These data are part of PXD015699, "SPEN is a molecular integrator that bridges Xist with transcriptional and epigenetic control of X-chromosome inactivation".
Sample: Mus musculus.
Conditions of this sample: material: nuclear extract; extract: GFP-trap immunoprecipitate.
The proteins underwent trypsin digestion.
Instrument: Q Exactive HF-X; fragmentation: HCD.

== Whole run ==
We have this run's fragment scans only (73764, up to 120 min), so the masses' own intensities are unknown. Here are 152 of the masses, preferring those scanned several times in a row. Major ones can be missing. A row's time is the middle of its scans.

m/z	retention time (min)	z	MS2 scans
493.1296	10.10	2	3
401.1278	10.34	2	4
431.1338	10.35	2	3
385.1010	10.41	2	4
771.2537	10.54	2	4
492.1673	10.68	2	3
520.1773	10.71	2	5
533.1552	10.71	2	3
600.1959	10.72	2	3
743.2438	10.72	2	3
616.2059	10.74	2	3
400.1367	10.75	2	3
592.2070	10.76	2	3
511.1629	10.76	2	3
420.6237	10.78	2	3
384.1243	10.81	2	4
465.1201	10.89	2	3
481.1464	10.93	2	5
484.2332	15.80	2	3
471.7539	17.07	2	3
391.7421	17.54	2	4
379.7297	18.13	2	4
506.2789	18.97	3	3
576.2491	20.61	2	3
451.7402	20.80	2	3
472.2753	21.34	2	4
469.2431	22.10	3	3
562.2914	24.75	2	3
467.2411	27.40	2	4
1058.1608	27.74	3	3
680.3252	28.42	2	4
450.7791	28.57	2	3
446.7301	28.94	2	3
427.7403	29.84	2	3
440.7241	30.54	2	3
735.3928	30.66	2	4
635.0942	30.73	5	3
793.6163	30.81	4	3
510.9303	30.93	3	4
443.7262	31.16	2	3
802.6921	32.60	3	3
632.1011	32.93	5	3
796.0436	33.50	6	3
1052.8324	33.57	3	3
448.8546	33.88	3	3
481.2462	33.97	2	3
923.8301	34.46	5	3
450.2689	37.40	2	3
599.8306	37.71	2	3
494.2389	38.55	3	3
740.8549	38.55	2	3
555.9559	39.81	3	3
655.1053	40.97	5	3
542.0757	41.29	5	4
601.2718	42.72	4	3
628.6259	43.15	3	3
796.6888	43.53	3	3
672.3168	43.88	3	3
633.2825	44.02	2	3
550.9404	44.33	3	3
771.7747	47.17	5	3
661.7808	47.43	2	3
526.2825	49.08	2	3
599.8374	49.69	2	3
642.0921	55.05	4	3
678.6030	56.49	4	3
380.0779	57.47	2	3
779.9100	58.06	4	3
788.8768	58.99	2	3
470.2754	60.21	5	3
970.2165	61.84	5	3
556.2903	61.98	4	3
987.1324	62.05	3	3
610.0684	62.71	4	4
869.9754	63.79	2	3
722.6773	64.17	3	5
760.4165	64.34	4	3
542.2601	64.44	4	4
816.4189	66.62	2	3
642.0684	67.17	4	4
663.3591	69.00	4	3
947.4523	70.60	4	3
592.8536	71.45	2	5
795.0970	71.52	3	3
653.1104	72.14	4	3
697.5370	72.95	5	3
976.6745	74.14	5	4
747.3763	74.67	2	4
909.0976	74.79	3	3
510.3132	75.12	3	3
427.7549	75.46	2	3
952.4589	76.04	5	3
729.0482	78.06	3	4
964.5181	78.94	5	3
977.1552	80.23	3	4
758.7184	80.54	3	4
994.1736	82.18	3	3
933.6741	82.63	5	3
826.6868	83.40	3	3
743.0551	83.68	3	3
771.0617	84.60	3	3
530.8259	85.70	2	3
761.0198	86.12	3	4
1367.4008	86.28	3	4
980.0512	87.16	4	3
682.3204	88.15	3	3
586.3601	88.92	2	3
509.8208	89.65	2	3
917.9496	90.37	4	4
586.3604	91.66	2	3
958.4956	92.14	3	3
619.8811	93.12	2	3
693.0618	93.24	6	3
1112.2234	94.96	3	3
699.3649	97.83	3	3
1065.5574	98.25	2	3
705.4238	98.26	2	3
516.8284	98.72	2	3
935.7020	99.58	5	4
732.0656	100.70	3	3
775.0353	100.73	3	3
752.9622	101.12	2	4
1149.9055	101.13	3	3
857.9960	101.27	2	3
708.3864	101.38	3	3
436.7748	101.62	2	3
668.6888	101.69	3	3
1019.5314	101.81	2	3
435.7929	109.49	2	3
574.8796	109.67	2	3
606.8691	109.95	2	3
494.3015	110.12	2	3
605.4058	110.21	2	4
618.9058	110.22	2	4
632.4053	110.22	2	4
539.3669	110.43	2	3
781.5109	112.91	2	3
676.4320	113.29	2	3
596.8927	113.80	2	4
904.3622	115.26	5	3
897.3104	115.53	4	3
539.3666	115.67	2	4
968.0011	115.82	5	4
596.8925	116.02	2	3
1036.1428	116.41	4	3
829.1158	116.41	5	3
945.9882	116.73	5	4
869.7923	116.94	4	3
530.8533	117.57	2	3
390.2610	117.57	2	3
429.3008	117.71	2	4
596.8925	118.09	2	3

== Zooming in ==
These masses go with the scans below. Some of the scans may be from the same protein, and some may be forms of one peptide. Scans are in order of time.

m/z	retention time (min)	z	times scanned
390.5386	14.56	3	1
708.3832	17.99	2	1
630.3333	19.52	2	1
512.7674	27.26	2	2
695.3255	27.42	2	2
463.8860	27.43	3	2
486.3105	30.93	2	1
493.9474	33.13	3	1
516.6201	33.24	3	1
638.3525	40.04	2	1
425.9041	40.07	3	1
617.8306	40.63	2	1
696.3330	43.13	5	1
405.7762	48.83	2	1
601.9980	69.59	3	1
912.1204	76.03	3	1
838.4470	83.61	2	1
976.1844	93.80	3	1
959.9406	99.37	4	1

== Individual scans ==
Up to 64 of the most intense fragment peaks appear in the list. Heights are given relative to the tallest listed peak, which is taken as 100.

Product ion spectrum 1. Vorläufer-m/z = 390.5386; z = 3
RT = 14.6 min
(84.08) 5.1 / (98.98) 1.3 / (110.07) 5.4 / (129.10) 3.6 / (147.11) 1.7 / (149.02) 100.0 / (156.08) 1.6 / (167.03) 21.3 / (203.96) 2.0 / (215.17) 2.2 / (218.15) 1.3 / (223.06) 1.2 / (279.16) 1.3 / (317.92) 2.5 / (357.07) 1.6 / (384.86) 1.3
Best match: KGRDQTHEAK
Confidence: uncertain, 60%
Ions assigned: K-NH3 immonium = 84.08, H immonium = 110.07, y1-H2O+ = 129.10, y1+ = 147.11, y2+ = 218.15, precursor-NH3+++ = 384.86

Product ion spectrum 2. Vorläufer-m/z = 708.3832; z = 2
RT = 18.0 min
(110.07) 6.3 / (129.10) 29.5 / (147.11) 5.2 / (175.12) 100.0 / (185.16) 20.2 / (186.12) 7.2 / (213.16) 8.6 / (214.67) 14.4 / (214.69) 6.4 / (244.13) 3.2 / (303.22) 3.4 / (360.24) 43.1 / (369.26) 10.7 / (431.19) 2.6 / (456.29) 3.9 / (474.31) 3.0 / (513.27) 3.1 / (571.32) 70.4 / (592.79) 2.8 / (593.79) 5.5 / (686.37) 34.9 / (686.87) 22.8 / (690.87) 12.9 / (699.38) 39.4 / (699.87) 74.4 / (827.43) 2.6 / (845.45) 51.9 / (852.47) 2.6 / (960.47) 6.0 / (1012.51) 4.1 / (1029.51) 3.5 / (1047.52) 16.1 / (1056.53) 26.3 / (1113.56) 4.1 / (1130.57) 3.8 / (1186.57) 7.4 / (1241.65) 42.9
Best match: VIRSDGTPTEGKR
Confidence: secure, 99%
Ions assigned: y1+ = 175.12, a2+ = 185.16, internal GK = 186.12, b2+ = 213.16, y2+ = 303.22, y3+ = 360.24, b3+ = 369.26, b4+ = 456.29, internal PTEGK = 513.27, b5+ = 571.32, y11-NH3++ = 593.79, precursor-H2O++ = 699.38, precursor-NH3++ = 699.87, y8-H2O+ = 827.43, y8+ = 845.45, y9+ = 960.47, y10-H2O+ = 1029.51, y10+ = 1047.52, b10+ = 1056.53, b11+ = 1113.56, y11-NH3+ = 1186.57, b12+ = 1241.65

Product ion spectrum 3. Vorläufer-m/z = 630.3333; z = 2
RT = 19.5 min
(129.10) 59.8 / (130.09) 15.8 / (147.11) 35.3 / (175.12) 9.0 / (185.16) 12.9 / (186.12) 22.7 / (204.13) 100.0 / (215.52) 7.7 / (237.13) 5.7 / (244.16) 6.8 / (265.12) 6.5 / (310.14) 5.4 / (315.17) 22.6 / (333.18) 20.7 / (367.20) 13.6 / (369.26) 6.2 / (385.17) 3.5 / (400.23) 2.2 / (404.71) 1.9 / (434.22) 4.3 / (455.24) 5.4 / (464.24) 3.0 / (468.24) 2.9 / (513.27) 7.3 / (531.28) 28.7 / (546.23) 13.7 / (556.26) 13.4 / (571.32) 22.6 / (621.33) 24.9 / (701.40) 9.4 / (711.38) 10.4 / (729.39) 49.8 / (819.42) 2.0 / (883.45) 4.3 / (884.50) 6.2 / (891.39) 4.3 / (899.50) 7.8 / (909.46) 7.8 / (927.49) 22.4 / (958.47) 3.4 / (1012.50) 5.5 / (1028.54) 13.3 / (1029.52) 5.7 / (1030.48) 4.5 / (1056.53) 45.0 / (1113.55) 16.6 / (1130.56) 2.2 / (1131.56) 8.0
Against scan 2, the neutral mass is about 156.10 Da lighter. The peaks in common include scan 2's b3+, b5+, b10+ and b11+. Shifted by that mass: scan 2's y2+ to 147.11 (y1+ here), y3+ to 204.13 (y2+ here).
Best match: VIRSDGTPTEGK
Confidence: secure, 99%
Ions assigned: y1-H2O+ = 129.10, y1-NH3+ = 130.09, y1+ = 147.11, a2+ = 185.16, y2-H2O+ = 186.12, y2+ = 204.13, y3-H2O+ = 315.17, y3+ = 333.18, b3+ = 369.26, y4+ = 434.22, b9-H2O++ = 455.24, b9++ = 464.24, y5-H2O+ = 513.27, y5+ = 531.28, b5+ = 571.32, precursor-H2O++ = 621.33, a7+ = 701.40, b7-H2O+ = 711.38, b7+ = 729.39, a9+ = 899.50, b9+ = 927.49, a10+ = 1028.54, y10-NH3+ = 1030.48, b10+ = 1056.53, b11+ = 1113.55

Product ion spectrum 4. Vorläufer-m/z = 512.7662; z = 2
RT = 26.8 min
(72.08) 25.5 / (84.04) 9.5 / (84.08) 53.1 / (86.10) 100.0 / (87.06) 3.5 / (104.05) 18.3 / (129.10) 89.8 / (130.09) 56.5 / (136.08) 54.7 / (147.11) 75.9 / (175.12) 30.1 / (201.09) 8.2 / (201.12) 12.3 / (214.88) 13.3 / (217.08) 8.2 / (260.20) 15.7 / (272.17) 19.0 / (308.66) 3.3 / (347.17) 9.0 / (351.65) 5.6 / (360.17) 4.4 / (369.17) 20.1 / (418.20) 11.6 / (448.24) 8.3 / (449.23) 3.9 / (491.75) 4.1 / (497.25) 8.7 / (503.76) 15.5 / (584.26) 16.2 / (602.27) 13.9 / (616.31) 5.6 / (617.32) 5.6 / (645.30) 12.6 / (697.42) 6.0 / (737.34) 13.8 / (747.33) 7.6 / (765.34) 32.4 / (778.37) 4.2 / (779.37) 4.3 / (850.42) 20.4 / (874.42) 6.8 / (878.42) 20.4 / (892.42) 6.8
Best match: EAMRNYLK
Confidence: favoured, 80%
Ions assigned: E-H2O immonium = 84.04, K-NH3 immonium = 84.08, L/I immonium = 86.10, N immonium = 87.06, M immonium = 104.05, y1-H2O+ = 129.10, y1-NH3+ = 130.09, Y immonium = 136.08, y1+ = 147.11, b2+ = 201.09, y2+ = 260.20, y7++ = 448.24, precursor-H2O++ = 503.76, b5-H2O+ = 584.26, b5+ = 602.27, a6+ = 737.34, b6-H2O+ = 747.33, b6+ = 765.34, a7+ = 850.42, b7+ = 878.42

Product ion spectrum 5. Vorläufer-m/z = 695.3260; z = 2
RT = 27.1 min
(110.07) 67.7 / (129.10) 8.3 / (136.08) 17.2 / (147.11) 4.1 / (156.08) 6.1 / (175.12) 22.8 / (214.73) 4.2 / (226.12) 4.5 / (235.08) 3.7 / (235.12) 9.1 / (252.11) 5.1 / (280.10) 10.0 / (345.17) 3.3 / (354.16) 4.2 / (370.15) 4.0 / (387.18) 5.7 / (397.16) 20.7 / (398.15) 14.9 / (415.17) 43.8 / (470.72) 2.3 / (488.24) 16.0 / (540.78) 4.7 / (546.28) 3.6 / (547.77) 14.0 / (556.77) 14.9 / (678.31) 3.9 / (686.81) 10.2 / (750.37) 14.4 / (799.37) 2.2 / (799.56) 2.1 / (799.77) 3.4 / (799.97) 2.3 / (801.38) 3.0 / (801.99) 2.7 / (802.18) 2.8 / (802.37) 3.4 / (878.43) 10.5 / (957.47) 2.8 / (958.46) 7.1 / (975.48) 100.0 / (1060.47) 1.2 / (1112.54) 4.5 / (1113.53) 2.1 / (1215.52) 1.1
Best match: YNHPQGFFSHR
Confidence: secure, 99%
Ions assigned: H immonium = 110.07, Y immonium = 136.08, y1+ = 175.12, internal PQ = 226.12, internal HP = 235.12, internal NH = 252.11, a3+ = 387.18, b3-H2O+ = 397.16, b3-NH3+ = 398.15, b3+ = 415.17, y8++ = 488.24, y4+ = 546.28, y9-H2O++ = 547.77, y9++ = 556.77, precursor-NH3++ = 686.81, y6+ = 750.37, y7+ = 878.43, y8-H2O+ = 957.47, y8-NH3+ = 958.46, y8+ = 975.48, b9-H2O+ = 1060.47, y9+ = 1112.54

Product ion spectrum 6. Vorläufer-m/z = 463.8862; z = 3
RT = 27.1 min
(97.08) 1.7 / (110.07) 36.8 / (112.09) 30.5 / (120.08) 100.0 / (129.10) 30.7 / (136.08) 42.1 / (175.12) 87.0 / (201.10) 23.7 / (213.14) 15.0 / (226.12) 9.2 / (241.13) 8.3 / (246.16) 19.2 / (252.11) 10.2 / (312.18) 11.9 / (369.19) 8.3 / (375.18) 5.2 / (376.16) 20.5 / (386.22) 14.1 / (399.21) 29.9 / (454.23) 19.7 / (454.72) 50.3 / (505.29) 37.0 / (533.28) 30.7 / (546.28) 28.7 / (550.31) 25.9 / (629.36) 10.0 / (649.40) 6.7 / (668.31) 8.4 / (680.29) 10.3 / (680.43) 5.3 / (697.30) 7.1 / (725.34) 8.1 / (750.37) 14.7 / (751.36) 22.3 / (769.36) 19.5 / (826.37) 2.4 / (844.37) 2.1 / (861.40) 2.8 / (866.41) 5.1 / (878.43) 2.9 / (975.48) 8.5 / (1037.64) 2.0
Same neutral mass as scan 5, in a different charge state and at about the same time. Recurring here: that scan's y1+, y4+, y6+, y7+ and y8+.
Best match: YNHPQGFFSHR
Confidence: secure, 99%
Ions assigned: H immonium = 110.07, R-NH3 immonium = 112.09, F immonium = 120.08, Y immonium = 136.08, y1+ = 175.12, internal PQ = 226.12, internal NH = 252.11, y2+ = 312.18, y3+ = 399.21, y4+ = 546.28, b6+ = 697.30, y6+ = 750.37, b7-H2O+ = 826.37, b7+ = 844.37, y7-NH3+ = 861.40, y7+ = 878.43, y8+ = 975.48

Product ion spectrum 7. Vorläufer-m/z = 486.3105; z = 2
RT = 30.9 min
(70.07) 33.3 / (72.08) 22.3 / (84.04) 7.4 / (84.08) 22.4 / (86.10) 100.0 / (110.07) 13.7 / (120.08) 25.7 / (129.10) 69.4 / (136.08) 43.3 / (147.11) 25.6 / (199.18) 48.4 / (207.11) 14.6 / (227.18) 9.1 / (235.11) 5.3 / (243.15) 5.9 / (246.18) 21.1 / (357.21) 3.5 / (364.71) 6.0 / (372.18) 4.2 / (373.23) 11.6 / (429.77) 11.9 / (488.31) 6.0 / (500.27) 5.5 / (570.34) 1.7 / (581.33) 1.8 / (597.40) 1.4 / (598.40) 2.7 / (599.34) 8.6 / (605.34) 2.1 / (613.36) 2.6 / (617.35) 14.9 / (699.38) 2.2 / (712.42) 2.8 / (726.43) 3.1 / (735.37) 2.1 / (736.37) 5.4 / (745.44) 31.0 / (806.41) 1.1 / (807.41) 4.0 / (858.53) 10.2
Best match: ILKEIEVK
Confidence: secure, 99%
Ions assigned: V immonium = 72.08, E-H2O immonium = 84.04, K-NH3 immonium = 84.08, L/I immonium = 86.10, y1-H2O+ = 129.10, y1+ = 147.11, a2+ = 199.18, b2+ = 227.18, y2+ = 246.18, y3-H2O+ = 357.21, y6-NH3++ = 364.71, internal EIE = 372.18, y6++ = 373.23, y7++ = 429.77, y4+ = 488.31, internal KEIE = 500.27, b5+ = 597.40, y5-H2O+ = 599.34, y5+ = 617.35, b6+ = 726.43, y6+ = 745.44, y7+ = 858.53

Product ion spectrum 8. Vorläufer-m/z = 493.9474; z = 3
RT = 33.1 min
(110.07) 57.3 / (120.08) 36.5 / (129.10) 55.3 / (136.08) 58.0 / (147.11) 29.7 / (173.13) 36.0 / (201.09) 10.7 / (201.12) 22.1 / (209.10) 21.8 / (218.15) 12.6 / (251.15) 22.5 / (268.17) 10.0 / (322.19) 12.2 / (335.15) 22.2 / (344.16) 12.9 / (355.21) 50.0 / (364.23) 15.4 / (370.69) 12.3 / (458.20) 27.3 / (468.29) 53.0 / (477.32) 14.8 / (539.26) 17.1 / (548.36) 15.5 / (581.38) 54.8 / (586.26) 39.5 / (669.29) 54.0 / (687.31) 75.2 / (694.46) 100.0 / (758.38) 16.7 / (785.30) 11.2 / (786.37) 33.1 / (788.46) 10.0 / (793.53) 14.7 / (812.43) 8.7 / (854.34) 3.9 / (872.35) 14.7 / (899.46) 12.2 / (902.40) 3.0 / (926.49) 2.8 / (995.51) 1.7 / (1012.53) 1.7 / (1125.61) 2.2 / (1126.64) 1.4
Best match: ERGDQTVLILHAK
Confidence: secure, 99%
Ions assigned: H immonium = 110.07, y1-H2O+ = 129.10, y1+ = 147.11, y2-NH3+ = 201.12, internal HA = 209.10, y2+ = 218.15, internal LH = 251.15, internal LHA = 322.19, b6-H2O++ = 335.15, b6++ = 344.16, y3+ = 355.21, internal ILH = 364.23, b4+ = 458.20, y4+ = 468.29, internal LILH = 477.32, y5+ = 581.38, b5+ = 586.26, b6-H2O+ = 669.29, b6+ = 687.31, y6+ = 694.46, a7+ = 758.38, b7+ = 786.37, y7+ = 793.53, b8+ = 899.46, b9-NH3+ = 995.51, b9+ = 1012.53

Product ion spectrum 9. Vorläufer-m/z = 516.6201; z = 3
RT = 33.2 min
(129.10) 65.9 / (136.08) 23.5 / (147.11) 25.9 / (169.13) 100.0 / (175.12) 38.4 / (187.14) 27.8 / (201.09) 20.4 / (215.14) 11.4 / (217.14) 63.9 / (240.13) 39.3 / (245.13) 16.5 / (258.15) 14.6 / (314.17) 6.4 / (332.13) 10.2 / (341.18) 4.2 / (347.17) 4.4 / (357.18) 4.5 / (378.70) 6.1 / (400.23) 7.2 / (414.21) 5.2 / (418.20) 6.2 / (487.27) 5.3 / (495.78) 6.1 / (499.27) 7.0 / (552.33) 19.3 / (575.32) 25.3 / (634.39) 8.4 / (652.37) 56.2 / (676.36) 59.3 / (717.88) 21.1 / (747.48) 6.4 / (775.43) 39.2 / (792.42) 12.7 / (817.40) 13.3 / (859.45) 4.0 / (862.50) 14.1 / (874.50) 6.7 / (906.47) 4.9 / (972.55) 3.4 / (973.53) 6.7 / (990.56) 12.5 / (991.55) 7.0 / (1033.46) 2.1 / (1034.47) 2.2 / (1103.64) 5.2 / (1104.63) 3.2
Best match: LMAEIQDLKSKGSK
Confidence: secure, 99%
Ions assigned: y1-H2O+ = 129.10, y1+ = 147.11, a2+ = 217.14, b2+ = 245.13, internal AEI = 314.17, internal MAE = 332.13, internal IQD = 357.18, y9-NH3++ = 487.27, y9++ = 495.78, y10++ = 552.33, y6+ = 634.39, y12++ = 652.37, y13++ = 717.88, y7+ = 747.48, y8+ = 862.50, y9-H2O+ = 972.55, y9-NH3+ = 973.53, y9+ = 990.56, y10+ = 1103.64

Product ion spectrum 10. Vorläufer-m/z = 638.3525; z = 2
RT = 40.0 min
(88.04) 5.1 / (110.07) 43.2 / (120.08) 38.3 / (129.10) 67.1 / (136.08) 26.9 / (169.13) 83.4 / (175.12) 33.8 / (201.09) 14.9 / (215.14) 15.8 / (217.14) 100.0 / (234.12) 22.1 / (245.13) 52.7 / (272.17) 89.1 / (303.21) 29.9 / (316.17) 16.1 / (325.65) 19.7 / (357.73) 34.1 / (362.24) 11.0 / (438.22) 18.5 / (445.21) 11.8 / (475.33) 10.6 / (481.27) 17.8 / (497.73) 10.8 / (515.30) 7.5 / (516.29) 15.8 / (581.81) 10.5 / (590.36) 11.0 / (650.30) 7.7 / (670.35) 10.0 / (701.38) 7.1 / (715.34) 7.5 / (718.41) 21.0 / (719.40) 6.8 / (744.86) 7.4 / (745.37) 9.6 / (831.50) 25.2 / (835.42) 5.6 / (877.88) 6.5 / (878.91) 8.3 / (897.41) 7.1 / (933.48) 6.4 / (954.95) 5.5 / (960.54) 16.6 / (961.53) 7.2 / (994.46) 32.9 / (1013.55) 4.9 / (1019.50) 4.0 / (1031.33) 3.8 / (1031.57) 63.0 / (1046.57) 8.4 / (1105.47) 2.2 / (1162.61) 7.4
Compared with scan 9, this peptide measures about 272.15 Da lighter. The peaks in common include scan 9's b2+. Shifted by that mass: that scan's y6+ to 362.24 (y3+ here), y7+ to 475.33 (y4+ here), y8+ to 590.36 (y5+ here), y9+ to 718.41 (y6+ here), y10+ to 831.50 (y7+ here).
Best match: LMAEIQDLKSK
Confidence: secure, 99%
Ions assigned: D immonium = 88.04, y1-H2O+ = 129.10, a2+ = 217.14, b2+ = 245.13, b3+ = 316.17, y3+ = 362.24, b4+ = 445.21, y4+ = 475.33, y9++ = 516.29, y10++ = 581.81, y5+ = 590.36, y6-NH3+ = 701.38, y6+ = 718.41, y7+ = 831.50, y8+ = 960.54, y9+ = 1031.57, y10+ = 1162.61

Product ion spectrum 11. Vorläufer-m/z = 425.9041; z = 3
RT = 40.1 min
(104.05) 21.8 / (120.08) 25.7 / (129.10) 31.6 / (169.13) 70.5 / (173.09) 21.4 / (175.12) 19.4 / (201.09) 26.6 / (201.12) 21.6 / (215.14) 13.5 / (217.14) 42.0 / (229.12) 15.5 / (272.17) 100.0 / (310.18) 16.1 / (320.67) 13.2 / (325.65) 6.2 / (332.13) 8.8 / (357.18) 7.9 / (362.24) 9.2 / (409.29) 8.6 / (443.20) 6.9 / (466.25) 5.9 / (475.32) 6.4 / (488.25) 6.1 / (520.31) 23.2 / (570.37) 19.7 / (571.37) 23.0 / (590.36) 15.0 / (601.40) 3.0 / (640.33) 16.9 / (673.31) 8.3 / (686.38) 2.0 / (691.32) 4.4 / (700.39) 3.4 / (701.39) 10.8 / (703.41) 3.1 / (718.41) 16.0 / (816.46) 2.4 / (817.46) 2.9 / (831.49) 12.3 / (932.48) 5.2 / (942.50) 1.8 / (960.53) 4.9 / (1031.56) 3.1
Same neutral mass as scan 10, in a different charge state and at about the same time. The peaks in common include scan 10's y3+, y4+, y5+, y6+, y7+, y8+ and y9+.
Best match: LMAEIQDLKSK
Confidence: secure, 99%
Ions assigned: M immonium = 104.05, y1-H2O+ = 129.10, a2+ = 217.14, internal MAE = 332.13, internal IQD = 357.18, y3+ = 362.24, y4+ = 475.32, y5+ = 590.36, y6-H2O+ = 700.39, y6-NH3+ = 701.39, y6+ = 718.41, y7+ = 831.49, y8+ = 960.53, y9+ = 1031.56

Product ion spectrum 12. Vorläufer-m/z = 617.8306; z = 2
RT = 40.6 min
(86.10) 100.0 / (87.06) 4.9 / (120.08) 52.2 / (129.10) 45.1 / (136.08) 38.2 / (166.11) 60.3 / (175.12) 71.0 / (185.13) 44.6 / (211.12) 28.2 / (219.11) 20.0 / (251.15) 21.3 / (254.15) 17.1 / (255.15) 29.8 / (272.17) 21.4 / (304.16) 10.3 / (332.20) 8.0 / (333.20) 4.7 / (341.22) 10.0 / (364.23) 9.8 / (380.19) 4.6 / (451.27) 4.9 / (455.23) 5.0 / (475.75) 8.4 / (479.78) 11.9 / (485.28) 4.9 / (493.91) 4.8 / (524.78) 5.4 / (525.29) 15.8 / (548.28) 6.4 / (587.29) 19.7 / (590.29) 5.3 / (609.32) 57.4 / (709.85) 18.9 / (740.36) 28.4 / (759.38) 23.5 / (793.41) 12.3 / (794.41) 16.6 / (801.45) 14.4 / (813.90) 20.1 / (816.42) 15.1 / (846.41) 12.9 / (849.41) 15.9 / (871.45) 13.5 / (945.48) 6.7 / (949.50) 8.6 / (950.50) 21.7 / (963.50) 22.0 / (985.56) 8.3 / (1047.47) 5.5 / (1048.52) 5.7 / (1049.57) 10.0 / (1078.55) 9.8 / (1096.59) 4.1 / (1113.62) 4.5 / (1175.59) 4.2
Best match: RDYLSSLQPR
Confidence: probable, 90%
Ions assigned: L/I immonium = 86.10, Y immonium = 136.08, y1+ = 175.12, y2-NH3+ = 255.15, y2+ = 272.17, b4+ = 548.28, precursor-NH3++ = 609.32, b8-H2O+ = 945.48, y9+ = 1078.55

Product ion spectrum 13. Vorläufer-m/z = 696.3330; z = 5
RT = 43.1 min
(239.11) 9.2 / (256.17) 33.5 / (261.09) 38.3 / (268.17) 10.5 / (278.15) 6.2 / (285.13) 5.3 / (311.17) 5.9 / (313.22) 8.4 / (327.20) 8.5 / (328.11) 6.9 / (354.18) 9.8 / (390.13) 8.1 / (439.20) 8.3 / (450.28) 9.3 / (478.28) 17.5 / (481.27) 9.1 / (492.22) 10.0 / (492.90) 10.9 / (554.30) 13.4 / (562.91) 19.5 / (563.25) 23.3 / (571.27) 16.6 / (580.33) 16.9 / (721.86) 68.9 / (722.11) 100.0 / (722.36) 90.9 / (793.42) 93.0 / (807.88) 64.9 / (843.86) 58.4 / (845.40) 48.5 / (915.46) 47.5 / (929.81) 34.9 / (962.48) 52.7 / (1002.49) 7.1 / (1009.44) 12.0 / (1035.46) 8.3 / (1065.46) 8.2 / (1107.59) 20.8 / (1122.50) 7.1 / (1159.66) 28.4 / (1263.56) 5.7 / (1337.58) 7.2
Best match: LGGLHFPKEQPQQTVMPDHSQSASHMETTMK
Confidence: probable, 90%
Ions assigned: y2+ = 278.15, internal QPQ = 354.18, y7++ = 439.20, a5+ = 450.28, b5+ = 478.28, b9-H2O++ = 481.27, y13+++ = 492.22, b10++ = 554.30, y15+++ = 562.91, y15+++ iso1 = 563.25, y15++ = 843.86, y18++ = 1009.44, y9+ = 1035.46, b10+ = 1107.59, y10+ = 1122.50, y12+ = 1337.58

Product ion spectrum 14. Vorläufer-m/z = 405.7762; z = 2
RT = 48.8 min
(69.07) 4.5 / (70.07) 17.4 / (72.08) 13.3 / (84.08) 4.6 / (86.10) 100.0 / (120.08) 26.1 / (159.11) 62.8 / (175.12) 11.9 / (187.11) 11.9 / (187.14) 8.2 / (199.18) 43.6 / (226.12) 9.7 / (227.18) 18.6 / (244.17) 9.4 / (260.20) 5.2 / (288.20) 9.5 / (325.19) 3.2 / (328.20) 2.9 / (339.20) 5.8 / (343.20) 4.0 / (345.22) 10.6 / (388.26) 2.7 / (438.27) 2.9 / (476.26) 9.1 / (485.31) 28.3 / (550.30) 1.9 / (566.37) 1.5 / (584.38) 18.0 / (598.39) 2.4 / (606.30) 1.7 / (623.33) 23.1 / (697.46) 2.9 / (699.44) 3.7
Best match: IIVPQLK
Confidence: secure, 98%
Ions assigned: P immonium = 70.07, V immonium = 72.08, K-NH3 immonium = 84.08, L/I immonium = 86.10, a2+ = 199.18, internal PQ = 226.12, b2+ = 227.18, y2+ = 260.20, internal VPQ = 325.19, internal PQL = 339.20, y3+ = 388.26, internal IVPQ = 438.27, y4+ = 485.31, y5+ = 584.38, y6+ = 697.46

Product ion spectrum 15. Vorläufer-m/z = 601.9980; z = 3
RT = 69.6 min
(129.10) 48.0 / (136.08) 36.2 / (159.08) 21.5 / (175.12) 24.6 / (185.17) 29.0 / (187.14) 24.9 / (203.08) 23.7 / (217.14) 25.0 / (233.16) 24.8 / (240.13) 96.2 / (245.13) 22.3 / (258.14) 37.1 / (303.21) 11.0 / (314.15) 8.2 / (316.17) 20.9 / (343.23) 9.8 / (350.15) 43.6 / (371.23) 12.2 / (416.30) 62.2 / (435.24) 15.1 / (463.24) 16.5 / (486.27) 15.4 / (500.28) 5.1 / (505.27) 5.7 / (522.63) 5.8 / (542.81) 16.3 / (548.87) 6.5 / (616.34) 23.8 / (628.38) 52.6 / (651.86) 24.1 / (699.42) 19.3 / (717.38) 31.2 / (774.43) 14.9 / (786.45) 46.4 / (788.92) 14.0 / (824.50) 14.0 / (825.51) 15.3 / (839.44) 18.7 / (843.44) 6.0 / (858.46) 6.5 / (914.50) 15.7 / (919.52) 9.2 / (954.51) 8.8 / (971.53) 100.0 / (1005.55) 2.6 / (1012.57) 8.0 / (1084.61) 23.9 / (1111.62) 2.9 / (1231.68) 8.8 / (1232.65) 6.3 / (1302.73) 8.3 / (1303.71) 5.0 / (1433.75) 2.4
Best match: ASVIMAFIGQSAPDIRK
Confidence: secure, 99%
Ions assigned: y1-H2O+ = 129.10, b2+ = 159.08, internal MA = 203.08, internal IM-CO = 217.14, b3-H2O+ = 240.13, internal IM = 245.13, b3+ = 258.14, y2+ = 303.21, internal IMA = 316.17, a4+ = 343.23, internal MAF = 350.15, b4+ = 371.23, y3+ = 416.30, internal IMAF = 463.24, y9++ = 486.27, y10++ = 542.81, y11++ = 616.34, y5+ = 628.38, y12++ = 651.86, y6+ = 699.42, y13++ = 717.38, y7+ = 786.45, y16-NH3++ = 858.46, y8+ = 914.50, y9-NH3+ = 954.51, y9+ = 971.53, y10+ = 1084.61, y11+ = 1231.68, y13+ = 1433.75

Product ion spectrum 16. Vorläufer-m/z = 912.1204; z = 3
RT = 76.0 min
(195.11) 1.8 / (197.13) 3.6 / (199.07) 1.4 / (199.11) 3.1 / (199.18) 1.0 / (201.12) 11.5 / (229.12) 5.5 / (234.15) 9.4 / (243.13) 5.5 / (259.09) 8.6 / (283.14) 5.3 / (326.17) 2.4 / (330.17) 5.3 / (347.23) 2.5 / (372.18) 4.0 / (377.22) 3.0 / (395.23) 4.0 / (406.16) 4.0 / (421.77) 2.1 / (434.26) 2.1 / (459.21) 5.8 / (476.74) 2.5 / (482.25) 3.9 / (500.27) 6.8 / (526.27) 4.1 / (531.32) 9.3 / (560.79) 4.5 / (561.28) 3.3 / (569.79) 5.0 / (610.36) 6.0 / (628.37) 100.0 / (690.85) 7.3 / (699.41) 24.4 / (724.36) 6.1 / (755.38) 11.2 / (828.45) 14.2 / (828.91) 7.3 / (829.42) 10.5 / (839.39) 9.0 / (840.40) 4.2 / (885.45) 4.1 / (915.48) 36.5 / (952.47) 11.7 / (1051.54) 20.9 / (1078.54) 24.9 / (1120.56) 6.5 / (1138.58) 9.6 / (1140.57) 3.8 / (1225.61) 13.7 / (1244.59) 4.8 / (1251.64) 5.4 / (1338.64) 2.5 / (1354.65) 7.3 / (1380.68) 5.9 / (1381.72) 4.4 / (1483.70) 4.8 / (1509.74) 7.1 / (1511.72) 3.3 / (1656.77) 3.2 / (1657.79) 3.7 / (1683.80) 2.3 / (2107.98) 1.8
Best match: SKHEEIDLVSLEEFYSEAPPSISK
Confidence: secure, 99%
Ions assigned: internal PP = 195.11, b2-NH3+ = 199.11, internal SL = 201.12, internal ID = 229.12, y2+ = 234.15, internal EI = 243.13, internal EE = 259.09, internal SLE = 330.17, y3+ = 347.23, internal EEI = 372.18, internal PPSI = 395.23, internal EEF = 406.16, y4+ = 434.26, internal SLEE = 459.21, b8++ = 476.74, b9++ = 526.27, y5+ = 531.32, b10-H2O++ = 560.79, b10-NH3++ = 561.28, b10++ = 569.79, y6-H2O+ = 610.36, y6+ = 628.37, b12++ = 690.85, y7+ = 699.41, b6+ = 724.36, b13++ = 755.38, y8+ = 828.45, b14++ = 828.91, b7+ = 839.39, y9+ = 915.48, b8+ = 952.47, b9+ = 1051.54, y10+ = 1078.54, b10-H2O+ = 1120.56, b10+ = 1138.58, y11+ = 1225.61, y12+ = 1354.65, b12+ = 1380.68, y13+ = 1483.70, b13+ = 1509.74, y15+ = 1683.80

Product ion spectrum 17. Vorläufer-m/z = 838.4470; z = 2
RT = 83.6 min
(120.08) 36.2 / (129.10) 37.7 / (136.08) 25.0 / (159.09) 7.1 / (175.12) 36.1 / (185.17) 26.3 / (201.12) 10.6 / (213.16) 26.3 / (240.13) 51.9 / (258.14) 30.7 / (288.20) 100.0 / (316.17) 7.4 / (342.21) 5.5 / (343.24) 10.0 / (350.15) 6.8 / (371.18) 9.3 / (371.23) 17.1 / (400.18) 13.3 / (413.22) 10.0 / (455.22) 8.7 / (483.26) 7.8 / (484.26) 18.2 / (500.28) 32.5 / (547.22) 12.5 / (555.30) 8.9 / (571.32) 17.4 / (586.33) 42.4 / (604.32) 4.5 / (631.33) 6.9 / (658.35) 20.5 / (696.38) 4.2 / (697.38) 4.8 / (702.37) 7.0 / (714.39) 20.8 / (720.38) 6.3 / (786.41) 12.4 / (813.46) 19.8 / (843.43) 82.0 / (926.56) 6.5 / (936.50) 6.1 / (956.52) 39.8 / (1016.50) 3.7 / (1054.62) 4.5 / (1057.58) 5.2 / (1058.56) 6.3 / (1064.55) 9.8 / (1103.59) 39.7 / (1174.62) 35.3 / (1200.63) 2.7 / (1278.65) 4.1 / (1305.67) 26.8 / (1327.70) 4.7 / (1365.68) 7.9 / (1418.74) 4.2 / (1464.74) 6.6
Relative to scan 15, this peptide measures about 128.09 Da lighter. Shared peaks include scan 15's b3+ and b4+. Shifted by that mass: scan 15's y2+ to 175.12 (y1+ here), y3+ to 288.20 (y2+ here), y5+ to 500.28 (y4+ here), y6+ to 571.32 (y5+ here), y7+ to 658.35 (y6+ here).
Best match: ASVIMAFIGQSAPDIR
Confidence: secure, 99%
Ions assigned: F immonium = 120.08, y1+ = 175.12, internal VI-CO = 185.17, internal VI = 213.16, b3-H2O+ = 240.13, b3+ = 258.14, y2+ = 288.20, internal IMA = 316.17, a4+ = 343.24, internal MAF = 350.15, b4+ = 371.23, y4-NH3+ = 483.26, b5-H2O+ = 484.26, y4+ = 500.28, b6-H2O+ = 555.30, y5+ = 571.32, y6+ = 658.35, b7-H2O+ = 702.37, b7+ = 720.38, y7+ = 786.41, y8+ = 843.43, y9+ = 956.52, y10+ = 1103.59, y11+ = 1174.62, y12+ = 1305.67, y13+ = 1418.74

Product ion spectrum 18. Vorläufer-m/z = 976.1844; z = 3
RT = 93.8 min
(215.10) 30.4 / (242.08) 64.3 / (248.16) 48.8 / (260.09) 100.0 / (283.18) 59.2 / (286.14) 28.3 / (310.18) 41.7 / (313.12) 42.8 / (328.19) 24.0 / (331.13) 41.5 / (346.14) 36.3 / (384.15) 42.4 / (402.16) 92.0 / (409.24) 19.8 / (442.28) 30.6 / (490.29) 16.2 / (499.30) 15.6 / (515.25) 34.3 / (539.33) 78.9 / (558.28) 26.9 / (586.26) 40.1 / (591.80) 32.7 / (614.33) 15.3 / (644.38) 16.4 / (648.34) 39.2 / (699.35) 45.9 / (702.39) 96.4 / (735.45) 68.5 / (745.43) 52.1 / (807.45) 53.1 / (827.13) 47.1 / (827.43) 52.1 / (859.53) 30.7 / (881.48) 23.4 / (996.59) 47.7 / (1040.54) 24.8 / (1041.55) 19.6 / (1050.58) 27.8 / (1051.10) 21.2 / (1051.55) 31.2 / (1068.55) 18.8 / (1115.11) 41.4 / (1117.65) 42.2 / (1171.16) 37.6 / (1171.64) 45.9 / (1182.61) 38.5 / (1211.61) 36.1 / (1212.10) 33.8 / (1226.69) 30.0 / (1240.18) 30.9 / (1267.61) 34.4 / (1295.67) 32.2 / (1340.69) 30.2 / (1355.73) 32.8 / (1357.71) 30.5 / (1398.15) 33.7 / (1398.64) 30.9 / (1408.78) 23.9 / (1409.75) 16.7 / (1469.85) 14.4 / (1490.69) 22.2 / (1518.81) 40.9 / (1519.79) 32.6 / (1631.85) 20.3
Best match: VDAYHLQLQNLLYEVMHLQKEITK
Confidence: secure, 99%
Ions assigned: b2+ = 215.10, y2+ = 248.16, b3+ = 286.14, y4+ = 490.29, b5+ = 586.26, b10++ = 591.80, b11++ = 648.34, b6+ = 699.35, y13-H2O++ = 807.45, y7+ = 859.53, y8+ = 996.59, y17++ = 1050.58, b9+ = 1068.55, y19++ = 1171.16, b10+ = 1182.61, y10+ = 1226.69, b11+ = 1295.67, y11+ = 1355.73, b12+ = 1408.78, y12+ = 1518.81, y13+ = 1631.85

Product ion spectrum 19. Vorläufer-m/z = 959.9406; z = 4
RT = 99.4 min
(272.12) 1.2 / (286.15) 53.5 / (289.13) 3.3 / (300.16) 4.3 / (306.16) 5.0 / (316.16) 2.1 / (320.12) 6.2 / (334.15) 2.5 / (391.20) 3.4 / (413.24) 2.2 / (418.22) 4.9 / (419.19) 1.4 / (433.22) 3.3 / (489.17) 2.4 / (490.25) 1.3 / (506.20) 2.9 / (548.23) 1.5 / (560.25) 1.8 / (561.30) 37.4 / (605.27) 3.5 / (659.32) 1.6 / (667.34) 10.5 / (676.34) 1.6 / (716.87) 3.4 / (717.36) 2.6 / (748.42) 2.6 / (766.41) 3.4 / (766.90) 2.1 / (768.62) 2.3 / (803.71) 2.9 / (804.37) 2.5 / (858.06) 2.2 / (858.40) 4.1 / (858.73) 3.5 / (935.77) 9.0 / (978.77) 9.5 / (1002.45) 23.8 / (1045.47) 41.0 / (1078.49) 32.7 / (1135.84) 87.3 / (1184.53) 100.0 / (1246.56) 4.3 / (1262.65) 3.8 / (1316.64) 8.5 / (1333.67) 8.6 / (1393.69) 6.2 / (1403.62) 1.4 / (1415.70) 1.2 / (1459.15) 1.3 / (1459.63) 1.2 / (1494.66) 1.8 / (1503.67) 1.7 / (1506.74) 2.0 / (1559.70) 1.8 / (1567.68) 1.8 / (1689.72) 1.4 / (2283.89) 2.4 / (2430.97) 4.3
Best match: VWFGDVE[Dehydrated]AETMYRCGESM[Oxidation]LCVVPDISAFREGWR
Confidence: outside chance, 10%
Competing matches: VWFGDVEAE[Dehydrated]TM[Oxidation]YRCGESMLCVVPDISAFREGWR, outside chance, 5%; VWFGDVEAETM[Oxidation]YRCGE[Dehydrated]SMLCVVPDISAFREGWR, outside chance, 5%; VWFGDVE[Dehydrated]AETM[Oxidation]YRCGESMLCVVPDISAFREGWR, outside chance, 5%
Ions assigned for the leading candidate: internal GDV = 272.12, b2+ = 286.15, internal WF-CO = 306.16, internal FGD = 320.12, internal WF = 334.15, y3+ = 418.22, b3+ = 433.22, b4+ = 490.25, internal WFGD = 506.20, y9++ = 561.30, b5+ = 605.27, y11++ = 667.34, y12++ = 716.87, y13++ = 766.41, y31+++ = 1184.53, y32+++ = 1246.56, y11-NH3+ = 1316.64, y11+ = 1333.67, y12-NH3+ = 1415.70

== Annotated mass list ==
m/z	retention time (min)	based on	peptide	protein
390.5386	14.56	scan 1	KGRDQTHEAK (uncertain)	Thoc5, if the peptide is right
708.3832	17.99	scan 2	VIRSDGTPTEGKR	Thoc5
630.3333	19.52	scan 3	VIRSDGTPTEGK	Thoc5
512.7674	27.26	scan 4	EAMRNYLK (uncertain)	Rbpj, if the peptide is right
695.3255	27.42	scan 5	YNHPQGFFSHR	Thoc5
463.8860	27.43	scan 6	YNHPQGFFSHR	Thoc5
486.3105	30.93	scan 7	ILKEIEVK	Thoc5
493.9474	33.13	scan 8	ERGDQTVLILHAK	Rbpj
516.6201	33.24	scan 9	LMAEIQDLKSKGSK	Thoc5
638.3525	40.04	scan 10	LMAEIQDLKSK	Thoc5
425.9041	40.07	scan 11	LMAEIQDLKSK	Thoc5
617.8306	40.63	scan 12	RDYLSSLQPR	Thoc5
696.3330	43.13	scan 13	LGGLHFPKEQPQQTVMPDHSQSASHMETTMK	Thoc5
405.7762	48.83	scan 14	IIVPQLK	Amt
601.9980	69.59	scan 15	ASVIMAFIGQSAPDIRK	LOC72520 protein (Q811J2)
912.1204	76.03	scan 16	SKHEEIDLVSLEEFYSEAPPSISK	Thoc5
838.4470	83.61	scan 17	ASVIMAFIGQSAPDIR	LOC72520 protein (Q811J2)
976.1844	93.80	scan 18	VDAYHLQLQNLLYEVMHLQKEITK	Thoc5
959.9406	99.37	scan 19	VWFGDVE[Dehydrated]AETMYRCGESM[Oxidation]LCVVPDISAFREGWR (only a guess)	Rbpj, if the peptide is right

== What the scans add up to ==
- Scans 2, 3, 5, 6, 7, 9, 10, 11, 12, 13, 16 and 18: 10 peptides of THO complex subunit 5 homolog (Thoc5, Q8BKT7). These scans cover residues 13-25, 65-78, 123-146, 152-175, 215-232, 447-477 and 673-683 of its 683 residues. Scan 1 may belong here too.
- Scans 15 and 17: 2 peptides of LOC72520 protein (LOC72520, Q811J2). These scans cover residues 439-455 of its 496 residues.